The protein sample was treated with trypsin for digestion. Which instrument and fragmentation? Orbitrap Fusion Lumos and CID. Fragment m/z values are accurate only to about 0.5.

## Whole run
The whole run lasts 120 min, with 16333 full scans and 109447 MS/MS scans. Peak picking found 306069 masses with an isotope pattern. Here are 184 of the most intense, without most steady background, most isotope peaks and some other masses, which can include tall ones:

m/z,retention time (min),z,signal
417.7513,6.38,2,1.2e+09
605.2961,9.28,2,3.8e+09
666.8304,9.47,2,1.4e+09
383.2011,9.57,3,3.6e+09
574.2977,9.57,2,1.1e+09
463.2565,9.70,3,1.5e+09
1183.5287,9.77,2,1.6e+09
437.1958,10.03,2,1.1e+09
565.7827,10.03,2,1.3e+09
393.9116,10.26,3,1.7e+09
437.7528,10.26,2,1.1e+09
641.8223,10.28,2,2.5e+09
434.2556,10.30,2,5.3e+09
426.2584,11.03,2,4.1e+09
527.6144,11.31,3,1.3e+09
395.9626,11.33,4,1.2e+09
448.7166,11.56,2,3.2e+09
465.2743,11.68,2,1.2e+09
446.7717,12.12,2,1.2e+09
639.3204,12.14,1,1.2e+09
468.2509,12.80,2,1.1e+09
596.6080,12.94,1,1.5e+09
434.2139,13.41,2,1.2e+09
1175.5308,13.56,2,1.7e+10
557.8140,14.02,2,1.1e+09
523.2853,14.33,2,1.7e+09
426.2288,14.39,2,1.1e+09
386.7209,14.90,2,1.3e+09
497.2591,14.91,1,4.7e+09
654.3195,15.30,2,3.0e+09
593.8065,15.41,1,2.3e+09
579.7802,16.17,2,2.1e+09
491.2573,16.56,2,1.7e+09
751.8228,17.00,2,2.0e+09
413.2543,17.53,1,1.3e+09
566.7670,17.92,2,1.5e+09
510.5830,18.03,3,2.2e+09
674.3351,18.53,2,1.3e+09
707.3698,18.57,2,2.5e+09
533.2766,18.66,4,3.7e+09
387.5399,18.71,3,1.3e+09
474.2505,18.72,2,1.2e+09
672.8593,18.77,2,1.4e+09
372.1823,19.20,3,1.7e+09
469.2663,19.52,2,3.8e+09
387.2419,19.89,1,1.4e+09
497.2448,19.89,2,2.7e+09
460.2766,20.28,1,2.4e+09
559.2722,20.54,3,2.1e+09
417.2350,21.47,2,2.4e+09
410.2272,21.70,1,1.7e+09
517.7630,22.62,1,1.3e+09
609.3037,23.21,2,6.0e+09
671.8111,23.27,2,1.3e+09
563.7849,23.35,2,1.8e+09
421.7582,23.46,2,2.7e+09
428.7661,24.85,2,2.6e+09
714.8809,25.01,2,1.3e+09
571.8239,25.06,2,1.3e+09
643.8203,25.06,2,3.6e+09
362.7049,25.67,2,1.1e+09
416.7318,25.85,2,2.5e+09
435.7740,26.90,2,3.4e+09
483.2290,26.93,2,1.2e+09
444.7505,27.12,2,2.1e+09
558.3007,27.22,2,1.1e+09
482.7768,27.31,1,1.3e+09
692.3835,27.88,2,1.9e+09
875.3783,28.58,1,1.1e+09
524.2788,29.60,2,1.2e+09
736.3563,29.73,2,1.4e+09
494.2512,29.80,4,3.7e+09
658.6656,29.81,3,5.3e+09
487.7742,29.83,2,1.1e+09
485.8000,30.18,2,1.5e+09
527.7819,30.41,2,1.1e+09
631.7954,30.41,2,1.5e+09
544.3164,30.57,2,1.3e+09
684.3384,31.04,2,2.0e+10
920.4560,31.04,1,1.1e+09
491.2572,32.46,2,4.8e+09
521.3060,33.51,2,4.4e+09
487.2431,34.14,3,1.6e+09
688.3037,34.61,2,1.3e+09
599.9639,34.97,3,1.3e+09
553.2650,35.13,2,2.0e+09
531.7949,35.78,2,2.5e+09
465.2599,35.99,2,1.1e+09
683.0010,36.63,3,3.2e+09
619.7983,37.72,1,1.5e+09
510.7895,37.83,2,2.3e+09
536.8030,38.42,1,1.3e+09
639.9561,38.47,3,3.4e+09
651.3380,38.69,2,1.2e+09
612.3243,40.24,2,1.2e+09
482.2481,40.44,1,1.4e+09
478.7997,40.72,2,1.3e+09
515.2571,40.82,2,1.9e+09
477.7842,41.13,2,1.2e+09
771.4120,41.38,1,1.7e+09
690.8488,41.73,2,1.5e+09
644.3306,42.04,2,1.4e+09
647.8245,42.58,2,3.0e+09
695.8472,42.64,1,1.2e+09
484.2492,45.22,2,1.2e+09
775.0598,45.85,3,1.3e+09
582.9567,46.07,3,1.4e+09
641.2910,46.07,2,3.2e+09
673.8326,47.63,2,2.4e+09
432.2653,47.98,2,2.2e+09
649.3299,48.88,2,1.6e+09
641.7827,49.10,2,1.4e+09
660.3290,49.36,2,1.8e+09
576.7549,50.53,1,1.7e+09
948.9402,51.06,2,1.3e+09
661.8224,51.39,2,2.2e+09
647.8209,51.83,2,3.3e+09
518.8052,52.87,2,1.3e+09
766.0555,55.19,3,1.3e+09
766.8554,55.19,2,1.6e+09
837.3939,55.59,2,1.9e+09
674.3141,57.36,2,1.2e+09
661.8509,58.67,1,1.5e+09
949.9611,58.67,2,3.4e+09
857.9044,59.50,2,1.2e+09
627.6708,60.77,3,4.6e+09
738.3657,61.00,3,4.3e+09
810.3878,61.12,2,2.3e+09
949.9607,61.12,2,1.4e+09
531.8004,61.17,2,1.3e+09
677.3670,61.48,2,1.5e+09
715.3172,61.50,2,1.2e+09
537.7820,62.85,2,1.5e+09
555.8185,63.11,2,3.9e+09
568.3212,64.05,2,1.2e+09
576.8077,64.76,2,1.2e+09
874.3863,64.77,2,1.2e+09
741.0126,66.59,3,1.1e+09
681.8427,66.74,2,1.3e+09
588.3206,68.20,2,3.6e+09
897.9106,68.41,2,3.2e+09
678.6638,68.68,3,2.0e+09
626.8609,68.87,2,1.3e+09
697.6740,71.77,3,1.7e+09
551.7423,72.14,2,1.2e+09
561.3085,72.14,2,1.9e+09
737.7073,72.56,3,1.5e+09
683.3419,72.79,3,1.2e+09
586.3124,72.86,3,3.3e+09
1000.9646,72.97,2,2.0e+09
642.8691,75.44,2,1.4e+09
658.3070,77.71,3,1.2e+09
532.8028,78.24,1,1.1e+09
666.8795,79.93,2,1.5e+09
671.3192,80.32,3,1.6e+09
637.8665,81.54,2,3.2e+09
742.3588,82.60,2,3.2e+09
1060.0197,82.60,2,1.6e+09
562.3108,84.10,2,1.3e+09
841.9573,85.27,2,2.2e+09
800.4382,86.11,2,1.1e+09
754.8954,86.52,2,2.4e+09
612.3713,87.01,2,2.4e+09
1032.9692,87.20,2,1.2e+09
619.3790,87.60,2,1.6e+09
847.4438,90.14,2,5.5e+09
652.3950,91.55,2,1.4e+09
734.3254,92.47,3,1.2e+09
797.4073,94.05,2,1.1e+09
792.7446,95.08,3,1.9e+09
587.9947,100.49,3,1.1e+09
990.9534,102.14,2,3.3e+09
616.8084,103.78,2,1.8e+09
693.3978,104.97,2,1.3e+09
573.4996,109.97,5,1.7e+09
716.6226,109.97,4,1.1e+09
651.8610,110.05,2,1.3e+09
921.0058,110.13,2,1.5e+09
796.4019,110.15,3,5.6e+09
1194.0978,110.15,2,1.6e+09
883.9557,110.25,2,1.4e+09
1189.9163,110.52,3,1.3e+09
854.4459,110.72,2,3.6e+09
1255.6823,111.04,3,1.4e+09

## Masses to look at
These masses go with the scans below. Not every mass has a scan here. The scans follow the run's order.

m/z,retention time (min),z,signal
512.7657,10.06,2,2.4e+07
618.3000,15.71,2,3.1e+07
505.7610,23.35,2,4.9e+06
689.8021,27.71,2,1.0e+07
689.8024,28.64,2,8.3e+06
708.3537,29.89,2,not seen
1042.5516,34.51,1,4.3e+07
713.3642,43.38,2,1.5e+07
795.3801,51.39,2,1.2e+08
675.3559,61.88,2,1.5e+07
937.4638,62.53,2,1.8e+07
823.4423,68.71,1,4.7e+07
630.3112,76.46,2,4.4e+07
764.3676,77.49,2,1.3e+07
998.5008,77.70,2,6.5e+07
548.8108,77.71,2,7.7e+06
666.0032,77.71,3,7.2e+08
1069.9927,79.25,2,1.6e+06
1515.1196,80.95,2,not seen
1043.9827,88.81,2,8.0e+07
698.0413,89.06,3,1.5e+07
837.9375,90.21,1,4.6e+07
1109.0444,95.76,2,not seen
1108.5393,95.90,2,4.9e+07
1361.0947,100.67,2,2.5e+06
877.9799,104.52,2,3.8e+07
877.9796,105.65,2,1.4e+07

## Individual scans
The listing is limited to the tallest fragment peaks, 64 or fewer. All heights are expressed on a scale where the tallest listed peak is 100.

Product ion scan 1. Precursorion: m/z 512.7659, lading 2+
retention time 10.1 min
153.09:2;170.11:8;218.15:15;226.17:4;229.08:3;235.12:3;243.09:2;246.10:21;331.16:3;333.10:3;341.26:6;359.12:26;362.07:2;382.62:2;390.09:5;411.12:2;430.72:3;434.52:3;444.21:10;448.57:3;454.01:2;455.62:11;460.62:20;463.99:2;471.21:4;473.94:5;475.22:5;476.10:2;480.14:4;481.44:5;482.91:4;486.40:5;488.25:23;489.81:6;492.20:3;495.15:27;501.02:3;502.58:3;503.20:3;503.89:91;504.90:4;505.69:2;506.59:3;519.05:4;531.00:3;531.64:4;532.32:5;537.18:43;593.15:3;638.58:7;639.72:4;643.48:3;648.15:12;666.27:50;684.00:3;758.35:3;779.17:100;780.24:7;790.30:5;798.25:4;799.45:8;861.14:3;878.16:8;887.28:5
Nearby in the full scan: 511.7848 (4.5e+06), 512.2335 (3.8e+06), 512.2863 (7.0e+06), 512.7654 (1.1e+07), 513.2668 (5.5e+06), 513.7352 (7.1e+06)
First choice: NMLEPVGHK 99%
Interpreted peaks: 218.15 [a2], 229.08 [b2-NH3], 246.10 [b2], 331.16 [a3], 359.12 [b3], 455.62 [y8++], 471.21 [b4-NH3], 488.25 [b4], 503.89 [p-H2O++], 537.18 [y5], 648.15 [y6-H2O], 666.27 [y6], 779.17 [y7], 780.24 [y7 13C]

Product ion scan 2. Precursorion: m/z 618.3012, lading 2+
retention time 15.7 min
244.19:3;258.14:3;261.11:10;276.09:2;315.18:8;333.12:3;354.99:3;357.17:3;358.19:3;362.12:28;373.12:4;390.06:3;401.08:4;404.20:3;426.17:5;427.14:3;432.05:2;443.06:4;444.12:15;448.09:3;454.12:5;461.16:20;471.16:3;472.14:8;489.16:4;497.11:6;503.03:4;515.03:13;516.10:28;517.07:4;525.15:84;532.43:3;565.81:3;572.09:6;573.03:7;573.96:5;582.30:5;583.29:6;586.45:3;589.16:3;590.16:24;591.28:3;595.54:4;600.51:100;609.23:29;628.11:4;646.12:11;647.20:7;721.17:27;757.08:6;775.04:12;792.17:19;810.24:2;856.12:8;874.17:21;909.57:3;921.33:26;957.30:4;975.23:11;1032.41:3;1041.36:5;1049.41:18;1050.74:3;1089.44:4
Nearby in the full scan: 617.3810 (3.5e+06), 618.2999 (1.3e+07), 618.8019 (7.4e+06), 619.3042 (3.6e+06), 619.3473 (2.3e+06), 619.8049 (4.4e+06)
First choice: SVQEAMEVTNK 99%
Interpreted peaks: 261.11 [y2], 315.18 [b3], 362.12 [y3], 426.17 [b4-H2O], 443.06 [y4-H2O], 444.12 [b4], 461.16 [y4], 497.11 [b5-H2O], 515.03 [b5], 516.10 [y9-H2O++], 525.15 [y9++], 572.09 [y5-H2O], 590.16 [y5], 591.28 [y5 13C], 609.23 [p-H2O++], 628.11 [b6-H2O], 646.12 [b6], 721.17 [y6], 757.08 [b7-H2O], 775.04 [b7], 792.17 [y7], 874.17 [b8], 921.33 [y8], 957.30 [b9-H2O], 975.23 [b9], 1032.41 [y9-NH3], 1049.41 [y9], 1089.44 [b10]

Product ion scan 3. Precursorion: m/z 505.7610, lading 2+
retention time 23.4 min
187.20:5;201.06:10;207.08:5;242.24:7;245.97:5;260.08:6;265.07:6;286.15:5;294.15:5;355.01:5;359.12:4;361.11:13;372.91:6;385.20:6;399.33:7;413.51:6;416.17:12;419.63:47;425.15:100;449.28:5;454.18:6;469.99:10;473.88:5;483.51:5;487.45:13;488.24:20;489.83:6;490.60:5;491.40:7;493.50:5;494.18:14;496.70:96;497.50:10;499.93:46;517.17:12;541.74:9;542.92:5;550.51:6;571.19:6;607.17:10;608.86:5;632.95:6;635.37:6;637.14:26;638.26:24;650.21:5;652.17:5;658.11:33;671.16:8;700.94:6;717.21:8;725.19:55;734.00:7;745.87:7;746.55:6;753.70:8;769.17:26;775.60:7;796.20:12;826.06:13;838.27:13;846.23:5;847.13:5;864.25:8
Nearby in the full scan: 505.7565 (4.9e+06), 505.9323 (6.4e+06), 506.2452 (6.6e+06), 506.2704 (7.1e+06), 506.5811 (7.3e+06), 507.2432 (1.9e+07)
First choice: GDLSNYTLK 99%
Interpreted peaks: 260.08 [y2], 286.15 [b3], 355.01 [b4-H2O], 361.11 [y3], 419.63 [y7++], 469.99 [b5-NH3], 496.70 [p-H2O++], 650.21 [b6], 725.19 [y6], 838.27 [y7], 846.23 [b8-H2O], 864.25 [b8]

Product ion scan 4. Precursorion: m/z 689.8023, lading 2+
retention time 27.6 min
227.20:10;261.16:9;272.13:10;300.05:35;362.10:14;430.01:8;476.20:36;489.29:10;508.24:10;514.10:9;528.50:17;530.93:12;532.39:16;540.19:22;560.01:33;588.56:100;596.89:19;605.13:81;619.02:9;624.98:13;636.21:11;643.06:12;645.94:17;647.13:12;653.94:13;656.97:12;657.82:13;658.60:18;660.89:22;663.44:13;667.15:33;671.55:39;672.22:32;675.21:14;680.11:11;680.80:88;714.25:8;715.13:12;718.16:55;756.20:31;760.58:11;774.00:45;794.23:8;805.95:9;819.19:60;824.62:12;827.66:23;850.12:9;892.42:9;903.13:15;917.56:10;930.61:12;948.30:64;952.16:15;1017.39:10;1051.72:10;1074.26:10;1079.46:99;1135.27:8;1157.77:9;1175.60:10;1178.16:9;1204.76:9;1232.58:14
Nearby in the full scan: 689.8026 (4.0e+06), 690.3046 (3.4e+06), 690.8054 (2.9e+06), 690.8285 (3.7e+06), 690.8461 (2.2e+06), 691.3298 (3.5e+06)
First choice: AC[Nethylmaleimide]METLENGTGK 99%
Interpreted peaks: 300.05 [b2], 362.10 [y4], 476.20 [y5], 540.19 [y10++], 560.01 [b4], 605.13 [y6], 643.06 [b5-H2O], 660.89 [b5], 680.80 [p-H2O++], 718.16 [y7], 756.20 [b6-H2O], 774.00 [b6], 819.19 [y8], 903.13 [b7], 948.30 [y9], 1017.39 [b8], 1074.26 [b9], 1079.46 [y10]

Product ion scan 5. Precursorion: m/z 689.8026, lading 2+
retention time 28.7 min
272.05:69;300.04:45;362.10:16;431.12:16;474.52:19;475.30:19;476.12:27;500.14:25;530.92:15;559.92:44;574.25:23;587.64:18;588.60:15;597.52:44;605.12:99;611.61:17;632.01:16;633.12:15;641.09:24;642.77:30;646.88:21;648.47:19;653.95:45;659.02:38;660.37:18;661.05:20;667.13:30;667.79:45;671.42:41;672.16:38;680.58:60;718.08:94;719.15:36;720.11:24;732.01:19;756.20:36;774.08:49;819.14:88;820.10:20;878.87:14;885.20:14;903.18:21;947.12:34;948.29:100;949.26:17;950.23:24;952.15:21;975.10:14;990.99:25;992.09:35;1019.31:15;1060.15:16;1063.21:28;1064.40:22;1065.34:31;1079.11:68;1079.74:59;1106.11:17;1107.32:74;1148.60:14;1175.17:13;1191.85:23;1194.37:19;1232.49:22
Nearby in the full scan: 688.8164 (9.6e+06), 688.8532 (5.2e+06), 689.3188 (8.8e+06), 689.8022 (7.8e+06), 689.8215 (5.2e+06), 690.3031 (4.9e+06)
Same precursor as scan 4. Shared peaks include that scan's b7, y4, y5, y6, y7, y8, y9 and y10.
First choice: AC[Nethylmaleimide]METLENGTGK 99%
Interpreted peaks: 272.05 [a2], 300.04 [b2], 362.10 [y4], 431.12 [b3], 474.52 [y9++], 476.12 [y5], 559.92 [b4], 605.12 [y6], 653.95 [y11++], 661.05 [b5], 680.58 [p-H2O++], 718.08 [y7], 719.15 [y7 13C], 774.08 [b6], 819.14 [y8], 820.10 [y8 13C], 885.20 [b7-H2O], 903.18 [b7], 948.29 [y9], 949.26 [y9 13C], 1079.11 [y10], 1175.17 [b10]

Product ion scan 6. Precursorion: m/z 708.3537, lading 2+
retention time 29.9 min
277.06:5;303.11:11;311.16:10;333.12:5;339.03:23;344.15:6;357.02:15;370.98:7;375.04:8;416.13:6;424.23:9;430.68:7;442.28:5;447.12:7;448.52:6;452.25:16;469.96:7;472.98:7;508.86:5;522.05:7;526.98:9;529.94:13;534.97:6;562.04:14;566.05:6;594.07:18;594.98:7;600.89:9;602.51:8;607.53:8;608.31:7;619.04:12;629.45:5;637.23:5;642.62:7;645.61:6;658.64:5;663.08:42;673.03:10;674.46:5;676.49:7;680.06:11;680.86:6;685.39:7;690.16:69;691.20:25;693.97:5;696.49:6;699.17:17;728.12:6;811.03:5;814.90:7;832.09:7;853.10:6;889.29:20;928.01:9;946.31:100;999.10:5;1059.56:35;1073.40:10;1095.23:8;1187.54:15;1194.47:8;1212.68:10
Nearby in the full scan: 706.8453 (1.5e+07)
First choice: EVGAIGGEEDGVVGK 99%
Interpreted peaks: 303.11 [y3], 339.03 [b4-H2O], 357.02 [b4], 452.25 [b5-H2O], 594.07 [y13++], 699.17 [p-H2O++], 889.29 [y9], 946.31 [y10], 1059.56 [y11], 1187.54 [y13], 1194.47 [b13-H2O]

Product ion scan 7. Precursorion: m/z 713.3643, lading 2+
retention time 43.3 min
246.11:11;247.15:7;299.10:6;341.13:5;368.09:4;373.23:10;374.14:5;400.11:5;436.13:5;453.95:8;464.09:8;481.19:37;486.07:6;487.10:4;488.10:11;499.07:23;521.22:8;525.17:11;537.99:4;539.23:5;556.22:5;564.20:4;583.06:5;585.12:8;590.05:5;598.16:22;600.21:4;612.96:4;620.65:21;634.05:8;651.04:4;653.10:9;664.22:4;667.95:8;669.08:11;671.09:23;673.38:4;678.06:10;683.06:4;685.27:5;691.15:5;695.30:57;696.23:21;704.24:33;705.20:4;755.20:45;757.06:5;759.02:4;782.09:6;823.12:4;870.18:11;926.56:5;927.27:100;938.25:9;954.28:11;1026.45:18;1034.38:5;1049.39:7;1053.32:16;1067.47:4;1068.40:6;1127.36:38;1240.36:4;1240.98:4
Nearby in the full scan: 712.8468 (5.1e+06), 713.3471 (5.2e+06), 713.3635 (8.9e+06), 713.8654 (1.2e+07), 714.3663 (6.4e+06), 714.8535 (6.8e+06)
First choice: GQITVGDPGLDPEK 99%
Interpreted peaks: 299.10 [b3], 373.23 [y3], 400.11 [b4], 464.09 [y9++], 481.19 [b5-H2O], 488.10 [y4], 499.07 [b5], 539.23 [b6-NH3], 556.22 [b6], 564.20 [y11++], 583.06 [y5-H2O], 620.65 [y12++], 653.10 [b7-H2O], 671.09 [b7], 704.24 [p-H2O++], 755.20 [y7], 870.18 [y8], 927.27 [y9], 938.25 [b10], 1026.45 [y10], 1053.32 [b11], 1127.36 [y11]

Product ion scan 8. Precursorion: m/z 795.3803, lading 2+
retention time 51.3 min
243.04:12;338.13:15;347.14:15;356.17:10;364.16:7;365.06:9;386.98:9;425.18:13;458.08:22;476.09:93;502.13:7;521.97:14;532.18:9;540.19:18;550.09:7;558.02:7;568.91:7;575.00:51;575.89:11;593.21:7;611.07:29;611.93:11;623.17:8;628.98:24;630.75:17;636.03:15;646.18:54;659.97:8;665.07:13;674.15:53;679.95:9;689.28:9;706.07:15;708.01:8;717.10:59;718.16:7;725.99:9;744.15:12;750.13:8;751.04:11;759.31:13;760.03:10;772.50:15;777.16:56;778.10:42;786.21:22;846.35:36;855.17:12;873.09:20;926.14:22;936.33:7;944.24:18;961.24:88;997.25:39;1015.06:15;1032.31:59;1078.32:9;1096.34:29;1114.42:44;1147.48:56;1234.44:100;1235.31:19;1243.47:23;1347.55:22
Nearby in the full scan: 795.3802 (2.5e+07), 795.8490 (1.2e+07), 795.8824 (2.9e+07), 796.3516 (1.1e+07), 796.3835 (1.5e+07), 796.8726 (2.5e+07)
First choice: ELLSDADEAAVEAEK 99%
Interpreted peaks: 243.04 [b2], 338.13 [b3-H2O], 347.14 [y3], 356.17 [b3], 425.18 [b4-H2O], 458.08 [y4-H2O], 476.09 [y4], 540.19 [b5-H2O], 575.00 [y5], 575.89 [y5 13C], 611.07 [b6-H2O], 611.93 [b6-H2O 13C], 628.98 [b6], 646.18 [y6], 674.15 [y13++], 717.10 [y7], 718.16 [y7 13C], 744.15 [b7], 786.21 [p-H2O++], 846.35 [y8], 855.17 [b8-H2O], 873.09 [b8], 926.14 [b9-H2O], 944.24 [b9], 961.24 [y9], 997.25 [b10-H2O], 1032.31 [y10], 1096.34 [b11-H2O], 1114.42 [b11], 1147.48 [y11], 1234.44 [y12], 1235.31 [y12 13C], 1243.47 [b12], 1347.55 [y13]

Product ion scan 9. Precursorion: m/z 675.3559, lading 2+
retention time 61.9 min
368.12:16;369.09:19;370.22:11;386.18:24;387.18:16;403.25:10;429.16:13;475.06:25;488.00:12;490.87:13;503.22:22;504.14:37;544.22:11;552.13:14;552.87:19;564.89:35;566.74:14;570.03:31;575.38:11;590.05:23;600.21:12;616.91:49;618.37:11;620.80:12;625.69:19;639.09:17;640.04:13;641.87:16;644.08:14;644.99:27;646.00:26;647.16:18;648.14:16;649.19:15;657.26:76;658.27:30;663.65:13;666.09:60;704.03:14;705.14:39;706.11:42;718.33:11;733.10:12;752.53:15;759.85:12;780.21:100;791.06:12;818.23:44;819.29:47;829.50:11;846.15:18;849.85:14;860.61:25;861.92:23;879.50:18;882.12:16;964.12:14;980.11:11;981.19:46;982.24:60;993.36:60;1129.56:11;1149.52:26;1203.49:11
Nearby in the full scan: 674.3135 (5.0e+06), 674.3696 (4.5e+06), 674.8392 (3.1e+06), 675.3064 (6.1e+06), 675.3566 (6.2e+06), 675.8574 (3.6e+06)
First choice: AEGVNVYLTIDR 99%
Interpreted peaks: 403.25 [y3], 504.14 [y4], 552.13 [b6-H2O], 570.03 [b6], 575.38 [y10++], 600.21 [y5-NH3], 616.91 [y5], 666.09 [p-H2O++], 733.10 [b7], 780.21 [y6], 846.15 [b8], 879.50 [y7], 993.36 [y8], 1149.52 [y10]

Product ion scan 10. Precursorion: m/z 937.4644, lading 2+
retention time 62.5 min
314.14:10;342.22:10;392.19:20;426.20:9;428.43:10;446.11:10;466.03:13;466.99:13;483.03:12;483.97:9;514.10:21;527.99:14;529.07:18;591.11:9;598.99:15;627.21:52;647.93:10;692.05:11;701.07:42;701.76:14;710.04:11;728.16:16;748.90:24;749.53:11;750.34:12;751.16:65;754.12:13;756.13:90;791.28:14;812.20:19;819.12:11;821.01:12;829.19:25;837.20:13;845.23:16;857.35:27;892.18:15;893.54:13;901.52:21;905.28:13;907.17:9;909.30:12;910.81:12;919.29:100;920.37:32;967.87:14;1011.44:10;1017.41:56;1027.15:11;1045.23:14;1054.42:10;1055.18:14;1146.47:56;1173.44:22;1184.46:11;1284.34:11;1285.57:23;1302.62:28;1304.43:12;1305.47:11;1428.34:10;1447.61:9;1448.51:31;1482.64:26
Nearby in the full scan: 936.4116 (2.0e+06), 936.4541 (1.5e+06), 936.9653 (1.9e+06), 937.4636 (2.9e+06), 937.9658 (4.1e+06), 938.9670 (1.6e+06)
First choice: ELEEAGVEGMQPVITSGK 90%
Interpreted peaks: 392.19 [y4], 483.03 [b4-H2O], 728.16 [b7], 857.35 [b8], 1017.41 [y10], 1045.23 [b10], 1146.47 [y11], 1173.44 [b11], 1285.57 [y13-NH3], 1302.62 [y13], 1482.64 [b14]

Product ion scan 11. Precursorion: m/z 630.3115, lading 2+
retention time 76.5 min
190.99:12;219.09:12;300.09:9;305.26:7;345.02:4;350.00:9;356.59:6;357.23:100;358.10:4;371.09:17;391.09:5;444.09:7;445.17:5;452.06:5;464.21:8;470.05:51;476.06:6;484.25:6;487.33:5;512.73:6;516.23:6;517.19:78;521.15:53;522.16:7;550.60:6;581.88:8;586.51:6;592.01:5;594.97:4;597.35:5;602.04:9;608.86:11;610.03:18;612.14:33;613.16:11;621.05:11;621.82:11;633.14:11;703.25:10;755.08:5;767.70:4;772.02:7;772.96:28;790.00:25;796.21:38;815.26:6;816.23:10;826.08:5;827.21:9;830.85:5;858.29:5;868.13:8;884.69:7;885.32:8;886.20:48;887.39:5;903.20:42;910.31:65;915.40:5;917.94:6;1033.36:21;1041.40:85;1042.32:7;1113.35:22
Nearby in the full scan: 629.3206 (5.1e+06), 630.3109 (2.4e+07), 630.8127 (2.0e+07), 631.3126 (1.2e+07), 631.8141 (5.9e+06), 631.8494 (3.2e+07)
First choice: SMMNYYLPLK 99%
Interpreted peaks: 190.99 [a2], 219.09 [b2], 350.00 [b3], 357.23 [y3], 358.10 [y3 13C], 452.06 [y4-H2O], 470.05 [y4], 521.15 [y8++], 608.86 [b5-H2O], 610.03 [b5-NH3], 621.05 [p-H2O++], 633.14 [y5], 772.02 [b6-H2O], 772.96 [b6-NH3], 790.00 [b6], 796.21 [y6], 885.32 [b7-H2O], 886.20 [b7-NH3], 887.39 [b7-NH3 13C], 903.20 [b7], 910.31 [y7], 1041.40 [y8], 1042.32 [y8 13C], 1113.35 [b9]

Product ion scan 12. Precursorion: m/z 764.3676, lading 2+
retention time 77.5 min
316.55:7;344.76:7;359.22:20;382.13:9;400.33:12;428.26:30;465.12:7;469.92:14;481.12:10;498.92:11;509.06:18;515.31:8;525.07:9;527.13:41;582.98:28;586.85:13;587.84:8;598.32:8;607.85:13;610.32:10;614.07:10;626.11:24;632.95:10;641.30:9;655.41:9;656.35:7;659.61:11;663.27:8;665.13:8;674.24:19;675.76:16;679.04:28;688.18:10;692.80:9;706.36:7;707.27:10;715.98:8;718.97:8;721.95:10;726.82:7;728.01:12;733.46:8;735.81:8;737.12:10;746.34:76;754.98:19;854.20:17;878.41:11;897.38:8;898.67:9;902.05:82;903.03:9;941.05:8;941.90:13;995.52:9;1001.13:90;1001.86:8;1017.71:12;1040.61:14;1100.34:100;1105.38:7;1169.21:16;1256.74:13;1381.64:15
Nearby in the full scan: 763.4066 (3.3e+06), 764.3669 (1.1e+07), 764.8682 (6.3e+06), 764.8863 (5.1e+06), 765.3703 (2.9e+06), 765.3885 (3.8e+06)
First choice: GLTGVVVC[Nethylmaleimide]SC[Nethylmaleimide]SPR 99%
Interpreted peaks: 359.22 [y3], 428.26 [b5], 509.06 [b6-H2O], 527.13 [b6], 626.11 [b7], 674.24 [y5], 726.82 [y12-H2O++], 735.81 [y12++], 854.20 [b8], 902.05 [y6], 903.03 [y6 13C], 1001.13 [y7], 1100.34 [y8], 1169.21 [b10]

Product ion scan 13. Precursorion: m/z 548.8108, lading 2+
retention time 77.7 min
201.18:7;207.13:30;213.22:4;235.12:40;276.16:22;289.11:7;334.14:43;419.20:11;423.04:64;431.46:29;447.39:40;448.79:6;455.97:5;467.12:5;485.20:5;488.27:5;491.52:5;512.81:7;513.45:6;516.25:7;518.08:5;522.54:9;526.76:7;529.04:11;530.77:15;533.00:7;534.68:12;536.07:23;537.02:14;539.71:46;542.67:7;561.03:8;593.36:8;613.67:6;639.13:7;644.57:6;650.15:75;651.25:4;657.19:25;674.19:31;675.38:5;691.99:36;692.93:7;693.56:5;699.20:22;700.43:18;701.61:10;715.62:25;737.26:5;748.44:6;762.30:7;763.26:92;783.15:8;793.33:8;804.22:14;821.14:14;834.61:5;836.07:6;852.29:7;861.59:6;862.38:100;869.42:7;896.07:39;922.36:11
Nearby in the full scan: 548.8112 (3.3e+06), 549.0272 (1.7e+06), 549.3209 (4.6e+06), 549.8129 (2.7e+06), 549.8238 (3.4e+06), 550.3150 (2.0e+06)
First choice: AYVLNIFTR 99%
Interpreted peaks: 207.13 [a2], 235.12 [b2], 276.16 [y2], 334.14 [b3], 423.04 [y3], 431.46 [y7++], 518.08 [y4-H2O], 536.07 [y4], 539.71 [p-H2O++], 561.03 [b5], 650.15 [y5], 651.25 [y5 13C], 657.19 [b6-NH3], 674.19 [b6], 675.38 [b6 13C], 763.26 [y6], 793.33 [a7], 804.22 [b7-NH3], 821.14 [b7], 862.38 [y7], 922.36 [b8]

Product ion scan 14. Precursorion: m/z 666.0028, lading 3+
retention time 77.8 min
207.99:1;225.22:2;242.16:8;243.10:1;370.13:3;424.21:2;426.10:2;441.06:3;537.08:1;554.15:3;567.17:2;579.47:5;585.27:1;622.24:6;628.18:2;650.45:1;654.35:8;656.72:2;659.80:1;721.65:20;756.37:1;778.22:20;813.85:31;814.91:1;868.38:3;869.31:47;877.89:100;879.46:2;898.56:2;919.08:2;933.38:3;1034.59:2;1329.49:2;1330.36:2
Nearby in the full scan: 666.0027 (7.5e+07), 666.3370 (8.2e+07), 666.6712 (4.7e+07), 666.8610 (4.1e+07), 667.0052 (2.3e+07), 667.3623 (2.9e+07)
First choice: LQQALLPVVDYEHC[Nethylmaleimide]SR 99%
Interpreted peaks: 242.16 [b2], 370.13 [b3], 441.06 [b4], 554.15 [b5], 622.24 [y15-H2O+++], 628.18 [y15+++], 721.65 [y11++], 778.22 [y12++], 813.85 [y13++], 868.38 [b14++], 869.31 [y14-NH3++ or y14-H2O++], 877.89 [y14++], 1329.49 [y10], 1330.36 [y10 13C]

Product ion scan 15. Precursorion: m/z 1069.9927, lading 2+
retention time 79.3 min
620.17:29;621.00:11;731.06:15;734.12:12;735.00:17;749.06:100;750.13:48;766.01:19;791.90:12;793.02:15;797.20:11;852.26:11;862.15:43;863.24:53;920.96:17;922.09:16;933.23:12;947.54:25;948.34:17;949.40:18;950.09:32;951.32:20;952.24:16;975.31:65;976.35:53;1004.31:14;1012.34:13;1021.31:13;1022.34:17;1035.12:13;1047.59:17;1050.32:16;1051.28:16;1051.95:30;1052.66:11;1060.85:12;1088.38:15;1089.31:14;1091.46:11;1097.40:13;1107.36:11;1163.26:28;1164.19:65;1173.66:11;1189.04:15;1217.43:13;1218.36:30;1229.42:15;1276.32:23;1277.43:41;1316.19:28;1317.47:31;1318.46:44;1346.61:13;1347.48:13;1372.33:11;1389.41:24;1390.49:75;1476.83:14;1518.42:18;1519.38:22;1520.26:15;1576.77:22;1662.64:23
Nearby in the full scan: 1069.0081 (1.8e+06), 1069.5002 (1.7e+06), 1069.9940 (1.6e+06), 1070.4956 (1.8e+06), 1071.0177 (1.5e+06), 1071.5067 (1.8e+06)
First choice: DPYTGEEEEILIENTETR picked at isotope +1 90%
Interpreted peaks: 620.17 [y5], 621.00 [y5 13C], 749.06 [y6], 750.13 [y6 13C], 862.15 [y7], 975.31 [y8], 1050.32 [b9], 1088.38 [y9], 1163.26 [b10], 1217.43 [y10], 1276.32 [b11], 1346.61 [y11], 1347.48 [y11 13C], 1389.41 [b12], 1518.42 [b13], 1519.38 [b13 13C]

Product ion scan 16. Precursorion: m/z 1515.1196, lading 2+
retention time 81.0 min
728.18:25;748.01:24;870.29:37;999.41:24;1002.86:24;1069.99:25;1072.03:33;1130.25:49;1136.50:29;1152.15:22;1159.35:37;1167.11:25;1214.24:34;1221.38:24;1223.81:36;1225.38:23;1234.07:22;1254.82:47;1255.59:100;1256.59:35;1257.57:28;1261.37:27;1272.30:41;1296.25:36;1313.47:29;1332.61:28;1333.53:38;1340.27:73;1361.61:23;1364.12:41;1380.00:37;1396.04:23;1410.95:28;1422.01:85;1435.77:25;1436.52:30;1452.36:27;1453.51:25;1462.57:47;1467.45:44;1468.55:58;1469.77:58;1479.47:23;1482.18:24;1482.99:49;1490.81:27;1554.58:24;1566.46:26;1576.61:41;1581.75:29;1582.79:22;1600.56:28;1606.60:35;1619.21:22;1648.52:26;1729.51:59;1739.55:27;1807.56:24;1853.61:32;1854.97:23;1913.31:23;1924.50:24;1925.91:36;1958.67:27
First choice: ADYPEGDGNWANYNTFGSAEAATSDDYK 99%
Interpreted peaks: 728.18 [y6], 748.01 [b7], 870.29 [y8], 999.41 [y9], 1159.35 [b11-NH3], 1214.24 [y12], 1272.30 [b12-H2O], 1361.61 [y13], 1422.01 [y26++], 1436.52 [b13-NH3], 1462.57 [y14], 1479.47 [y27++], 1576.61 [y15], 1739.55 [y16], 1853.61 [y17]

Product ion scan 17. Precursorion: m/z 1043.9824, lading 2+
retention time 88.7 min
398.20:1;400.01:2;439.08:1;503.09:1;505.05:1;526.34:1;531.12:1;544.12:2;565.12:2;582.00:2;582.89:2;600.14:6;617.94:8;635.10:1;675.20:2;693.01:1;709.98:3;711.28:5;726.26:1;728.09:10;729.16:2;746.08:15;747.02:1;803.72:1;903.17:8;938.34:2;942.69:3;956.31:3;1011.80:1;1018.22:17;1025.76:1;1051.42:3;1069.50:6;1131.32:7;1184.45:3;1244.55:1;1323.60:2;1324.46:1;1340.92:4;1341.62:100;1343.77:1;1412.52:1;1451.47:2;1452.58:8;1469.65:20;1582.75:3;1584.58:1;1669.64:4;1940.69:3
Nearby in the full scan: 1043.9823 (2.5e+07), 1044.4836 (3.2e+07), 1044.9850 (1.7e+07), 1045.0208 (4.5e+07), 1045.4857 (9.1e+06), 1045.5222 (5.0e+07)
First choice: SDSQSLQPLLDC[Nethylmaleimide]GDNEIK 99%
Interpreted peaks: 400.01 [b4-H2O], 503.09 [y4], 505.05 [b5], 675.20 [y6], 728.09 [b7-H2O], 746.08 [b7], 747.02 [b7 13C], 903.17 [y7], 938.34 [b9-H2O], 942.69 [y16++], 956.31 [b9], 1018.22 [y8], 1051.42 [b10-H2O], 1069.50 [b10], 1131.32 [y9], 1184.45 [b11], 1341.62 [y11], 1412.52 [b12], 1469.65 [y12 or b13], 1582.75 [y13], 1584.58 [b14], 1669.64 [y14], 1940.69 [b17]

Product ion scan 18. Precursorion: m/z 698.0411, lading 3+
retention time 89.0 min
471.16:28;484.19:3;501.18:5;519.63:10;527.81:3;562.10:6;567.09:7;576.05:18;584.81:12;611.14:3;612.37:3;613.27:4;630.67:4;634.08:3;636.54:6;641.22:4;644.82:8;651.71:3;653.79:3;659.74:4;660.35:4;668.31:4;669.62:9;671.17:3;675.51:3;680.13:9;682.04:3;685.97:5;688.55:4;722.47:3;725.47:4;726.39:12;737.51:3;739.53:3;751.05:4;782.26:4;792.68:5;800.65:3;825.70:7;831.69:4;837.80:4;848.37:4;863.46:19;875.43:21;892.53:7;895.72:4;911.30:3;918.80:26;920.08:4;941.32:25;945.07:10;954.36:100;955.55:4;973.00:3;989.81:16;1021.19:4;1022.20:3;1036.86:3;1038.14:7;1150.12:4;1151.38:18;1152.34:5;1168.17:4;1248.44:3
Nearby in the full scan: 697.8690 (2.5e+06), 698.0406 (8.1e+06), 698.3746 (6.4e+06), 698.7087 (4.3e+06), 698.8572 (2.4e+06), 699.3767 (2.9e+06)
First choice: IAASGSMHGPELPETIALLGK 99%
Interpreted peaks: 471.16 [y9++], 501.18 [y5], 519.63 [b11++], 527.81 [y10++], 576.05 [b12++], 669.62 [y13++], 680.13 [b14-H2O++], 875.43 [y17++], 918.80 [y18++], 941.32 [y9], 945.07 [b19++], 954.36 [y19++], 989.81 [y20++], 1151.38 [b12], 1152.34 [b12 13C], 1248.44 [b13]

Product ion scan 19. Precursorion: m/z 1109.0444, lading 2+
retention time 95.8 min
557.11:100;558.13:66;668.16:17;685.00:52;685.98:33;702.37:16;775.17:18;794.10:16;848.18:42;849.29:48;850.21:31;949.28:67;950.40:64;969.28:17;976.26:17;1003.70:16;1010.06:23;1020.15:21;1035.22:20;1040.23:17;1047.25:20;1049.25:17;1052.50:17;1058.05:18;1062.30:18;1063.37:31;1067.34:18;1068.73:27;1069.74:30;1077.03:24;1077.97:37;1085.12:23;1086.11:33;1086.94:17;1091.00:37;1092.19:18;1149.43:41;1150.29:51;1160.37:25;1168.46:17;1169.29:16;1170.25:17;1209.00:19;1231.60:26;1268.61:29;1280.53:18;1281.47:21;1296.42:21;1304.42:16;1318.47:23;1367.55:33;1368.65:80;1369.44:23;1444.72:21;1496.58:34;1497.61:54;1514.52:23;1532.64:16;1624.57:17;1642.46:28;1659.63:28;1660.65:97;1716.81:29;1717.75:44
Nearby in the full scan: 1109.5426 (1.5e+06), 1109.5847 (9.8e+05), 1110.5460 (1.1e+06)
First choice: TPLGMGYESMSLTYQPATLR picked at isotope +1 99%
Interpreted peaks: 557.11 [y5 or b6], 668.16 [y6-NH3], 685.00 [y6], 702.37 [b7-H2O], 848.18 [y7], 849.29 [b8], 850.21 [b8 13C], 949.28 [y8], 1049.25 [b10-H2O], 1058.05 [y19++], 1062.30 [y9], 1067.34 [b10], 1149.43 [y10], 1280.53 [y11], 1367.55 [y12], 1368.65 [b13], 1496.58 [y13], 1642.46 [b15-NH3 or y14-NH3], 1659.63 [y14 or b15], 1716.81 [y15]

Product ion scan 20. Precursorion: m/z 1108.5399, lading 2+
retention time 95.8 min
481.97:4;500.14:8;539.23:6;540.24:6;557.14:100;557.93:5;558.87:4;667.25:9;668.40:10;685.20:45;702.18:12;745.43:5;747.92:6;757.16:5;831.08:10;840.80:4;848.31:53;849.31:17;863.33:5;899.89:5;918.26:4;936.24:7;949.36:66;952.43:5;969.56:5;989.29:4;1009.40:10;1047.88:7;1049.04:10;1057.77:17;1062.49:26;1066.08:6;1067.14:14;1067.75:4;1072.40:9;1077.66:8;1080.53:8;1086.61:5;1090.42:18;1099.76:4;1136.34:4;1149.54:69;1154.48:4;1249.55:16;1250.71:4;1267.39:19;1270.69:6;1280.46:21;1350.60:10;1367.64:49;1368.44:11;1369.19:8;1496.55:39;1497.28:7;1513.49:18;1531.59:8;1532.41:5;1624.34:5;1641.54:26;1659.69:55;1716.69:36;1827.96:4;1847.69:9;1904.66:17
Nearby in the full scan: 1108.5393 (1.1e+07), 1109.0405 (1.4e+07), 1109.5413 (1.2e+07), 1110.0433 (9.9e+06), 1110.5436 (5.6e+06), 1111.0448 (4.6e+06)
First choice: TPLGMGYESMSLTYQPATLR 99%
Interpreted peaks: 481.97 [b5-H2O], 500.14 [b5], 557.14 [b6 or y5], 667.25 [y6-H2O], 685.20 [y6], 702.18 [b7-H2O], 831.08 [b8-H2O], 848.31 [y7], 918.26 [b9-H2O], 936.24 [b9], 949.36 [y8], 1009.40 [y18++], 1057.77 [y19++], 1062.49 [y9], 1067.14 [b10], 1136.34 [b11-H2O], 1149.54 [y10], 1154.48 [b11], 1249.55 [b12-H2O], 1250.71 [b12-H2O 13C], 1267.39 [b12], 1280.46 [y11], 1350.60 [b13-H2O or y12-NH3], 1367.64 [y12], 1496.55 [y13], 1513.49 [b14-H2O], 1531.59 [b14], 1532.41 [b14 13C], 1641.54 [b15-H2O], 1659.69 [y14], 1716.69 [y15], 1847.69 [y16], 1904.66 [y17]

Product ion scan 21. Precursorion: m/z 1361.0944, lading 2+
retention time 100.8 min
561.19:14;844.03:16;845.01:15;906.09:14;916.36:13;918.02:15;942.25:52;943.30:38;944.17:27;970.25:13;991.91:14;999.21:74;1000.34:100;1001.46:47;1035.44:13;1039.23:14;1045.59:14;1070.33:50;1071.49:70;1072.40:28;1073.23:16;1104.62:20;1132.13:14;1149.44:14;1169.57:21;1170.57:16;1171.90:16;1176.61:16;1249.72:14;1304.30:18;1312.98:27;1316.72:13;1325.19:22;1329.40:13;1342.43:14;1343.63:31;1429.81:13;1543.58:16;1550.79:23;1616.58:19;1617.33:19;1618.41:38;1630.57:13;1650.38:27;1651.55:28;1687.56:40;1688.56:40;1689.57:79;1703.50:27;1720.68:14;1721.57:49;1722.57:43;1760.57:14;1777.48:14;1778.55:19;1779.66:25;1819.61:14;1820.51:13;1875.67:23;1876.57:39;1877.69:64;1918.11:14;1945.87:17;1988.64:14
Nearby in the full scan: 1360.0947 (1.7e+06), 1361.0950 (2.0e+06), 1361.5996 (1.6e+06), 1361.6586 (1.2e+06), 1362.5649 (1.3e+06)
First choice: LPEDFIEGMACEGGCVAGPGNIQEER 90%
Interpreted peaks: 561.19 [y4], 844.03 [b7], 942.25 [y8], 943.30 [y8 13C], 999.21 [y9], 1070.33 [y10], 1169.57 [y11], 1170.57 [y11 13C], 1304.30 [y25++], 1329.40 [y13], 1618.41 [y16], 1689.57 [y17], 1779.66 [b18], 1876.57 [b19], 1877.69 [y19], 1988.64 [y20-H2O]

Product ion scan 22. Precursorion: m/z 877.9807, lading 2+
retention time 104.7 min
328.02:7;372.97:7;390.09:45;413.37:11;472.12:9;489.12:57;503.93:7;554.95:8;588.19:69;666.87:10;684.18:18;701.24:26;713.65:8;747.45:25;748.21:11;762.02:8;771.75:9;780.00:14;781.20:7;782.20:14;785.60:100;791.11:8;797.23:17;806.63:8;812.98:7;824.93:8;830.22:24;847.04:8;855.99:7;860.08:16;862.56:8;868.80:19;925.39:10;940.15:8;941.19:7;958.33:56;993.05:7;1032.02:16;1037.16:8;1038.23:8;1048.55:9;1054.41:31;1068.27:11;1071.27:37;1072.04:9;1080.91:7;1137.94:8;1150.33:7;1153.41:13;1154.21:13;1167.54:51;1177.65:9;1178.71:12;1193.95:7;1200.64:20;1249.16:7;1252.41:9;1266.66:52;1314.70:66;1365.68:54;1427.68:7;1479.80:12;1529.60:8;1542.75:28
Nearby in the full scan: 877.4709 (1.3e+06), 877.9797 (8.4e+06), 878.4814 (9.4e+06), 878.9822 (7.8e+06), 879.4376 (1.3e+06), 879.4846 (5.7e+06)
First choice: IVDINEIQEIVVNEK 99%
Interpreted peaks: 328.02 [b3], 372.97 [y3-NH3], 390.09 [y3], 472.12 [y4-NH3], 489.12 [y4], 554.95 [b5], 588.19 [y5], 684.18 [b6], 701.24 [y6], 771.75 [y13++], 797.23 [b7], 830.22 [y7], 868.80 [p-H2O++], 925.39 [b8], 958.33 [y8], 1054.41 [b9], 1071.27 [y9], 1150.33 [b10-NH3], 1167.54 [b10], 1200.64 [y10], 1266.66 [b11], 1314.70 [y11], 1365.68 [b12], 1427.68 [y12], 1479.80 [b13], 1542.75 [y13]

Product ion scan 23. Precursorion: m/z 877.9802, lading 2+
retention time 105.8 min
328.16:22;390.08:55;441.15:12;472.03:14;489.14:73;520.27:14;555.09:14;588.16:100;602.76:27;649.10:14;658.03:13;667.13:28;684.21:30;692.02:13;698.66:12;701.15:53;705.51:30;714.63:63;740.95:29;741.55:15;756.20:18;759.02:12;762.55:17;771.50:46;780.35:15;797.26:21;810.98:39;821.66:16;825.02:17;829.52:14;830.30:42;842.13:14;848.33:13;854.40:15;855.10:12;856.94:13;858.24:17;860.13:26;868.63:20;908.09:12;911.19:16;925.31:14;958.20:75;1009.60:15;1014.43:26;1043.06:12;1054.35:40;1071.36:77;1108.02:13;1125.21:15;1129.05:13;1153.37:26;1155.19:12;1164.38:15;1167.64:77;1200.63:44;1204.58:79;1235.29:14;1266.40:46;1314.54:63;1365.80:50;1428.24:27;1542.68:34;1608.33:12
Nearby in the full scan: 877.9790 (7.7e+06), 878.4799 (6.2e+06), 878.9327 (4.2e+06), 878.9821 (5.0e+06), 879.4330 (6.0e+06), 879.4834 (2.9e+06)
Same precursor as scan 22. Shared peaks include scan 22's y5, y6, y7, y8, y9, y10, y11 and y13.
First choice: IVDINEIQEIVVNEK 99%
Interpreted peaks: 328.16 [b3], 390.08 [y3], 441.15 [b4], 472.03 [y4-NH3], 489.14 [y4], 555.09 [b5], 588.16 [y5], 658.03 [y11++], 667.13 [b6-NH3], 684.21 [b6], 701.15 [y6], 714.63 [y12++], 780.35 [b7-NH3], 797.26 [b7], 830.30 [y7], 925.31 [b8], 958.20 [y8], 1054.35 [b9], 1071.36 [y9], 1167.64 [b10], 1200.63 [y10], 1266.40 [b11], 1314.54 [y11], 1365.80 [b12], 1542.68 [y13]

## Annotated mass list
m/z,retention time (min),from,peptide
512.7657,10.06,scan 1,NMLEPVGHK
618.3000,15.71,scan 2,SVQEAMEVTNK
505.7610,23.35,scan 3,GDLSNYTLK
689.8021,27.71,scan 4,AC[Nethylmaleimide]METLENGTGK
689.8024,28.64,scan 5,AC[Nethylmaleimide]METLENGTGK
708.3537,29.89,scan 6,EVGAIGGEEDGVVGK
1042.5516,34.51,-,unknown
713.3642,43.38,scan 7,GQITVGDPGLDPEK
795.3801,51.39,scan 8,ELLSDADEAAVEAEK
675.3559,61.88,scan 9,AEGVNVYLTIDR
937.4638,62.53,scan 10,ELEEAGVEGMQPVITSGK
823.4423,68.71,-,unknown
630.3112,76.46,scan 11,SMMNYYLPLK
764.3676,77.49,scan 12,GLTGVVVC[Nethylmaleimide]SC[Nethylmaleimide]SPR
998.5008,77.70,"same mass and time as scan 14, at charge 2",LQQALLPVVDYEHC[Nethylmaleimide]SR
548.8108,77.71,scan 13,AYVLNIFTR
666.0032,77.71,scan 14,LQQALLPVVDYEHC[Nethylmaleimide]SR
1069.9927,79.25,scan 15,DPYTGEEEEILIENTETR picked at isotope +1
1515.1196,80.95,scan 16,ADYPEGDGNWANYNTFGSAEAATSDDYK
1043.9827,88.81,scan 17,SDSQSLQPLLDC[Nethylmaleimide]GDNEIK
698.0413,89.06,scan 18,IAASGSMHGPELPETIALLGK
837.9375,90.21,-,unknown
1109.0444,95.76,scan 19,TPLGMGYESMSLTYQPATLR picked at isotope +1
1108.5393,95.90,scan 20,TPLGMGYESMSLTYQPATLR
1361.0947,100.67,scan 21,LPEDFIEGMACEGGCVAGPGNIQEER
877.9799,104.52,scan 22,IVDINEIQEIVVNEK
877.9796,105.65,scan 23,IVDINEIQEIVVNEK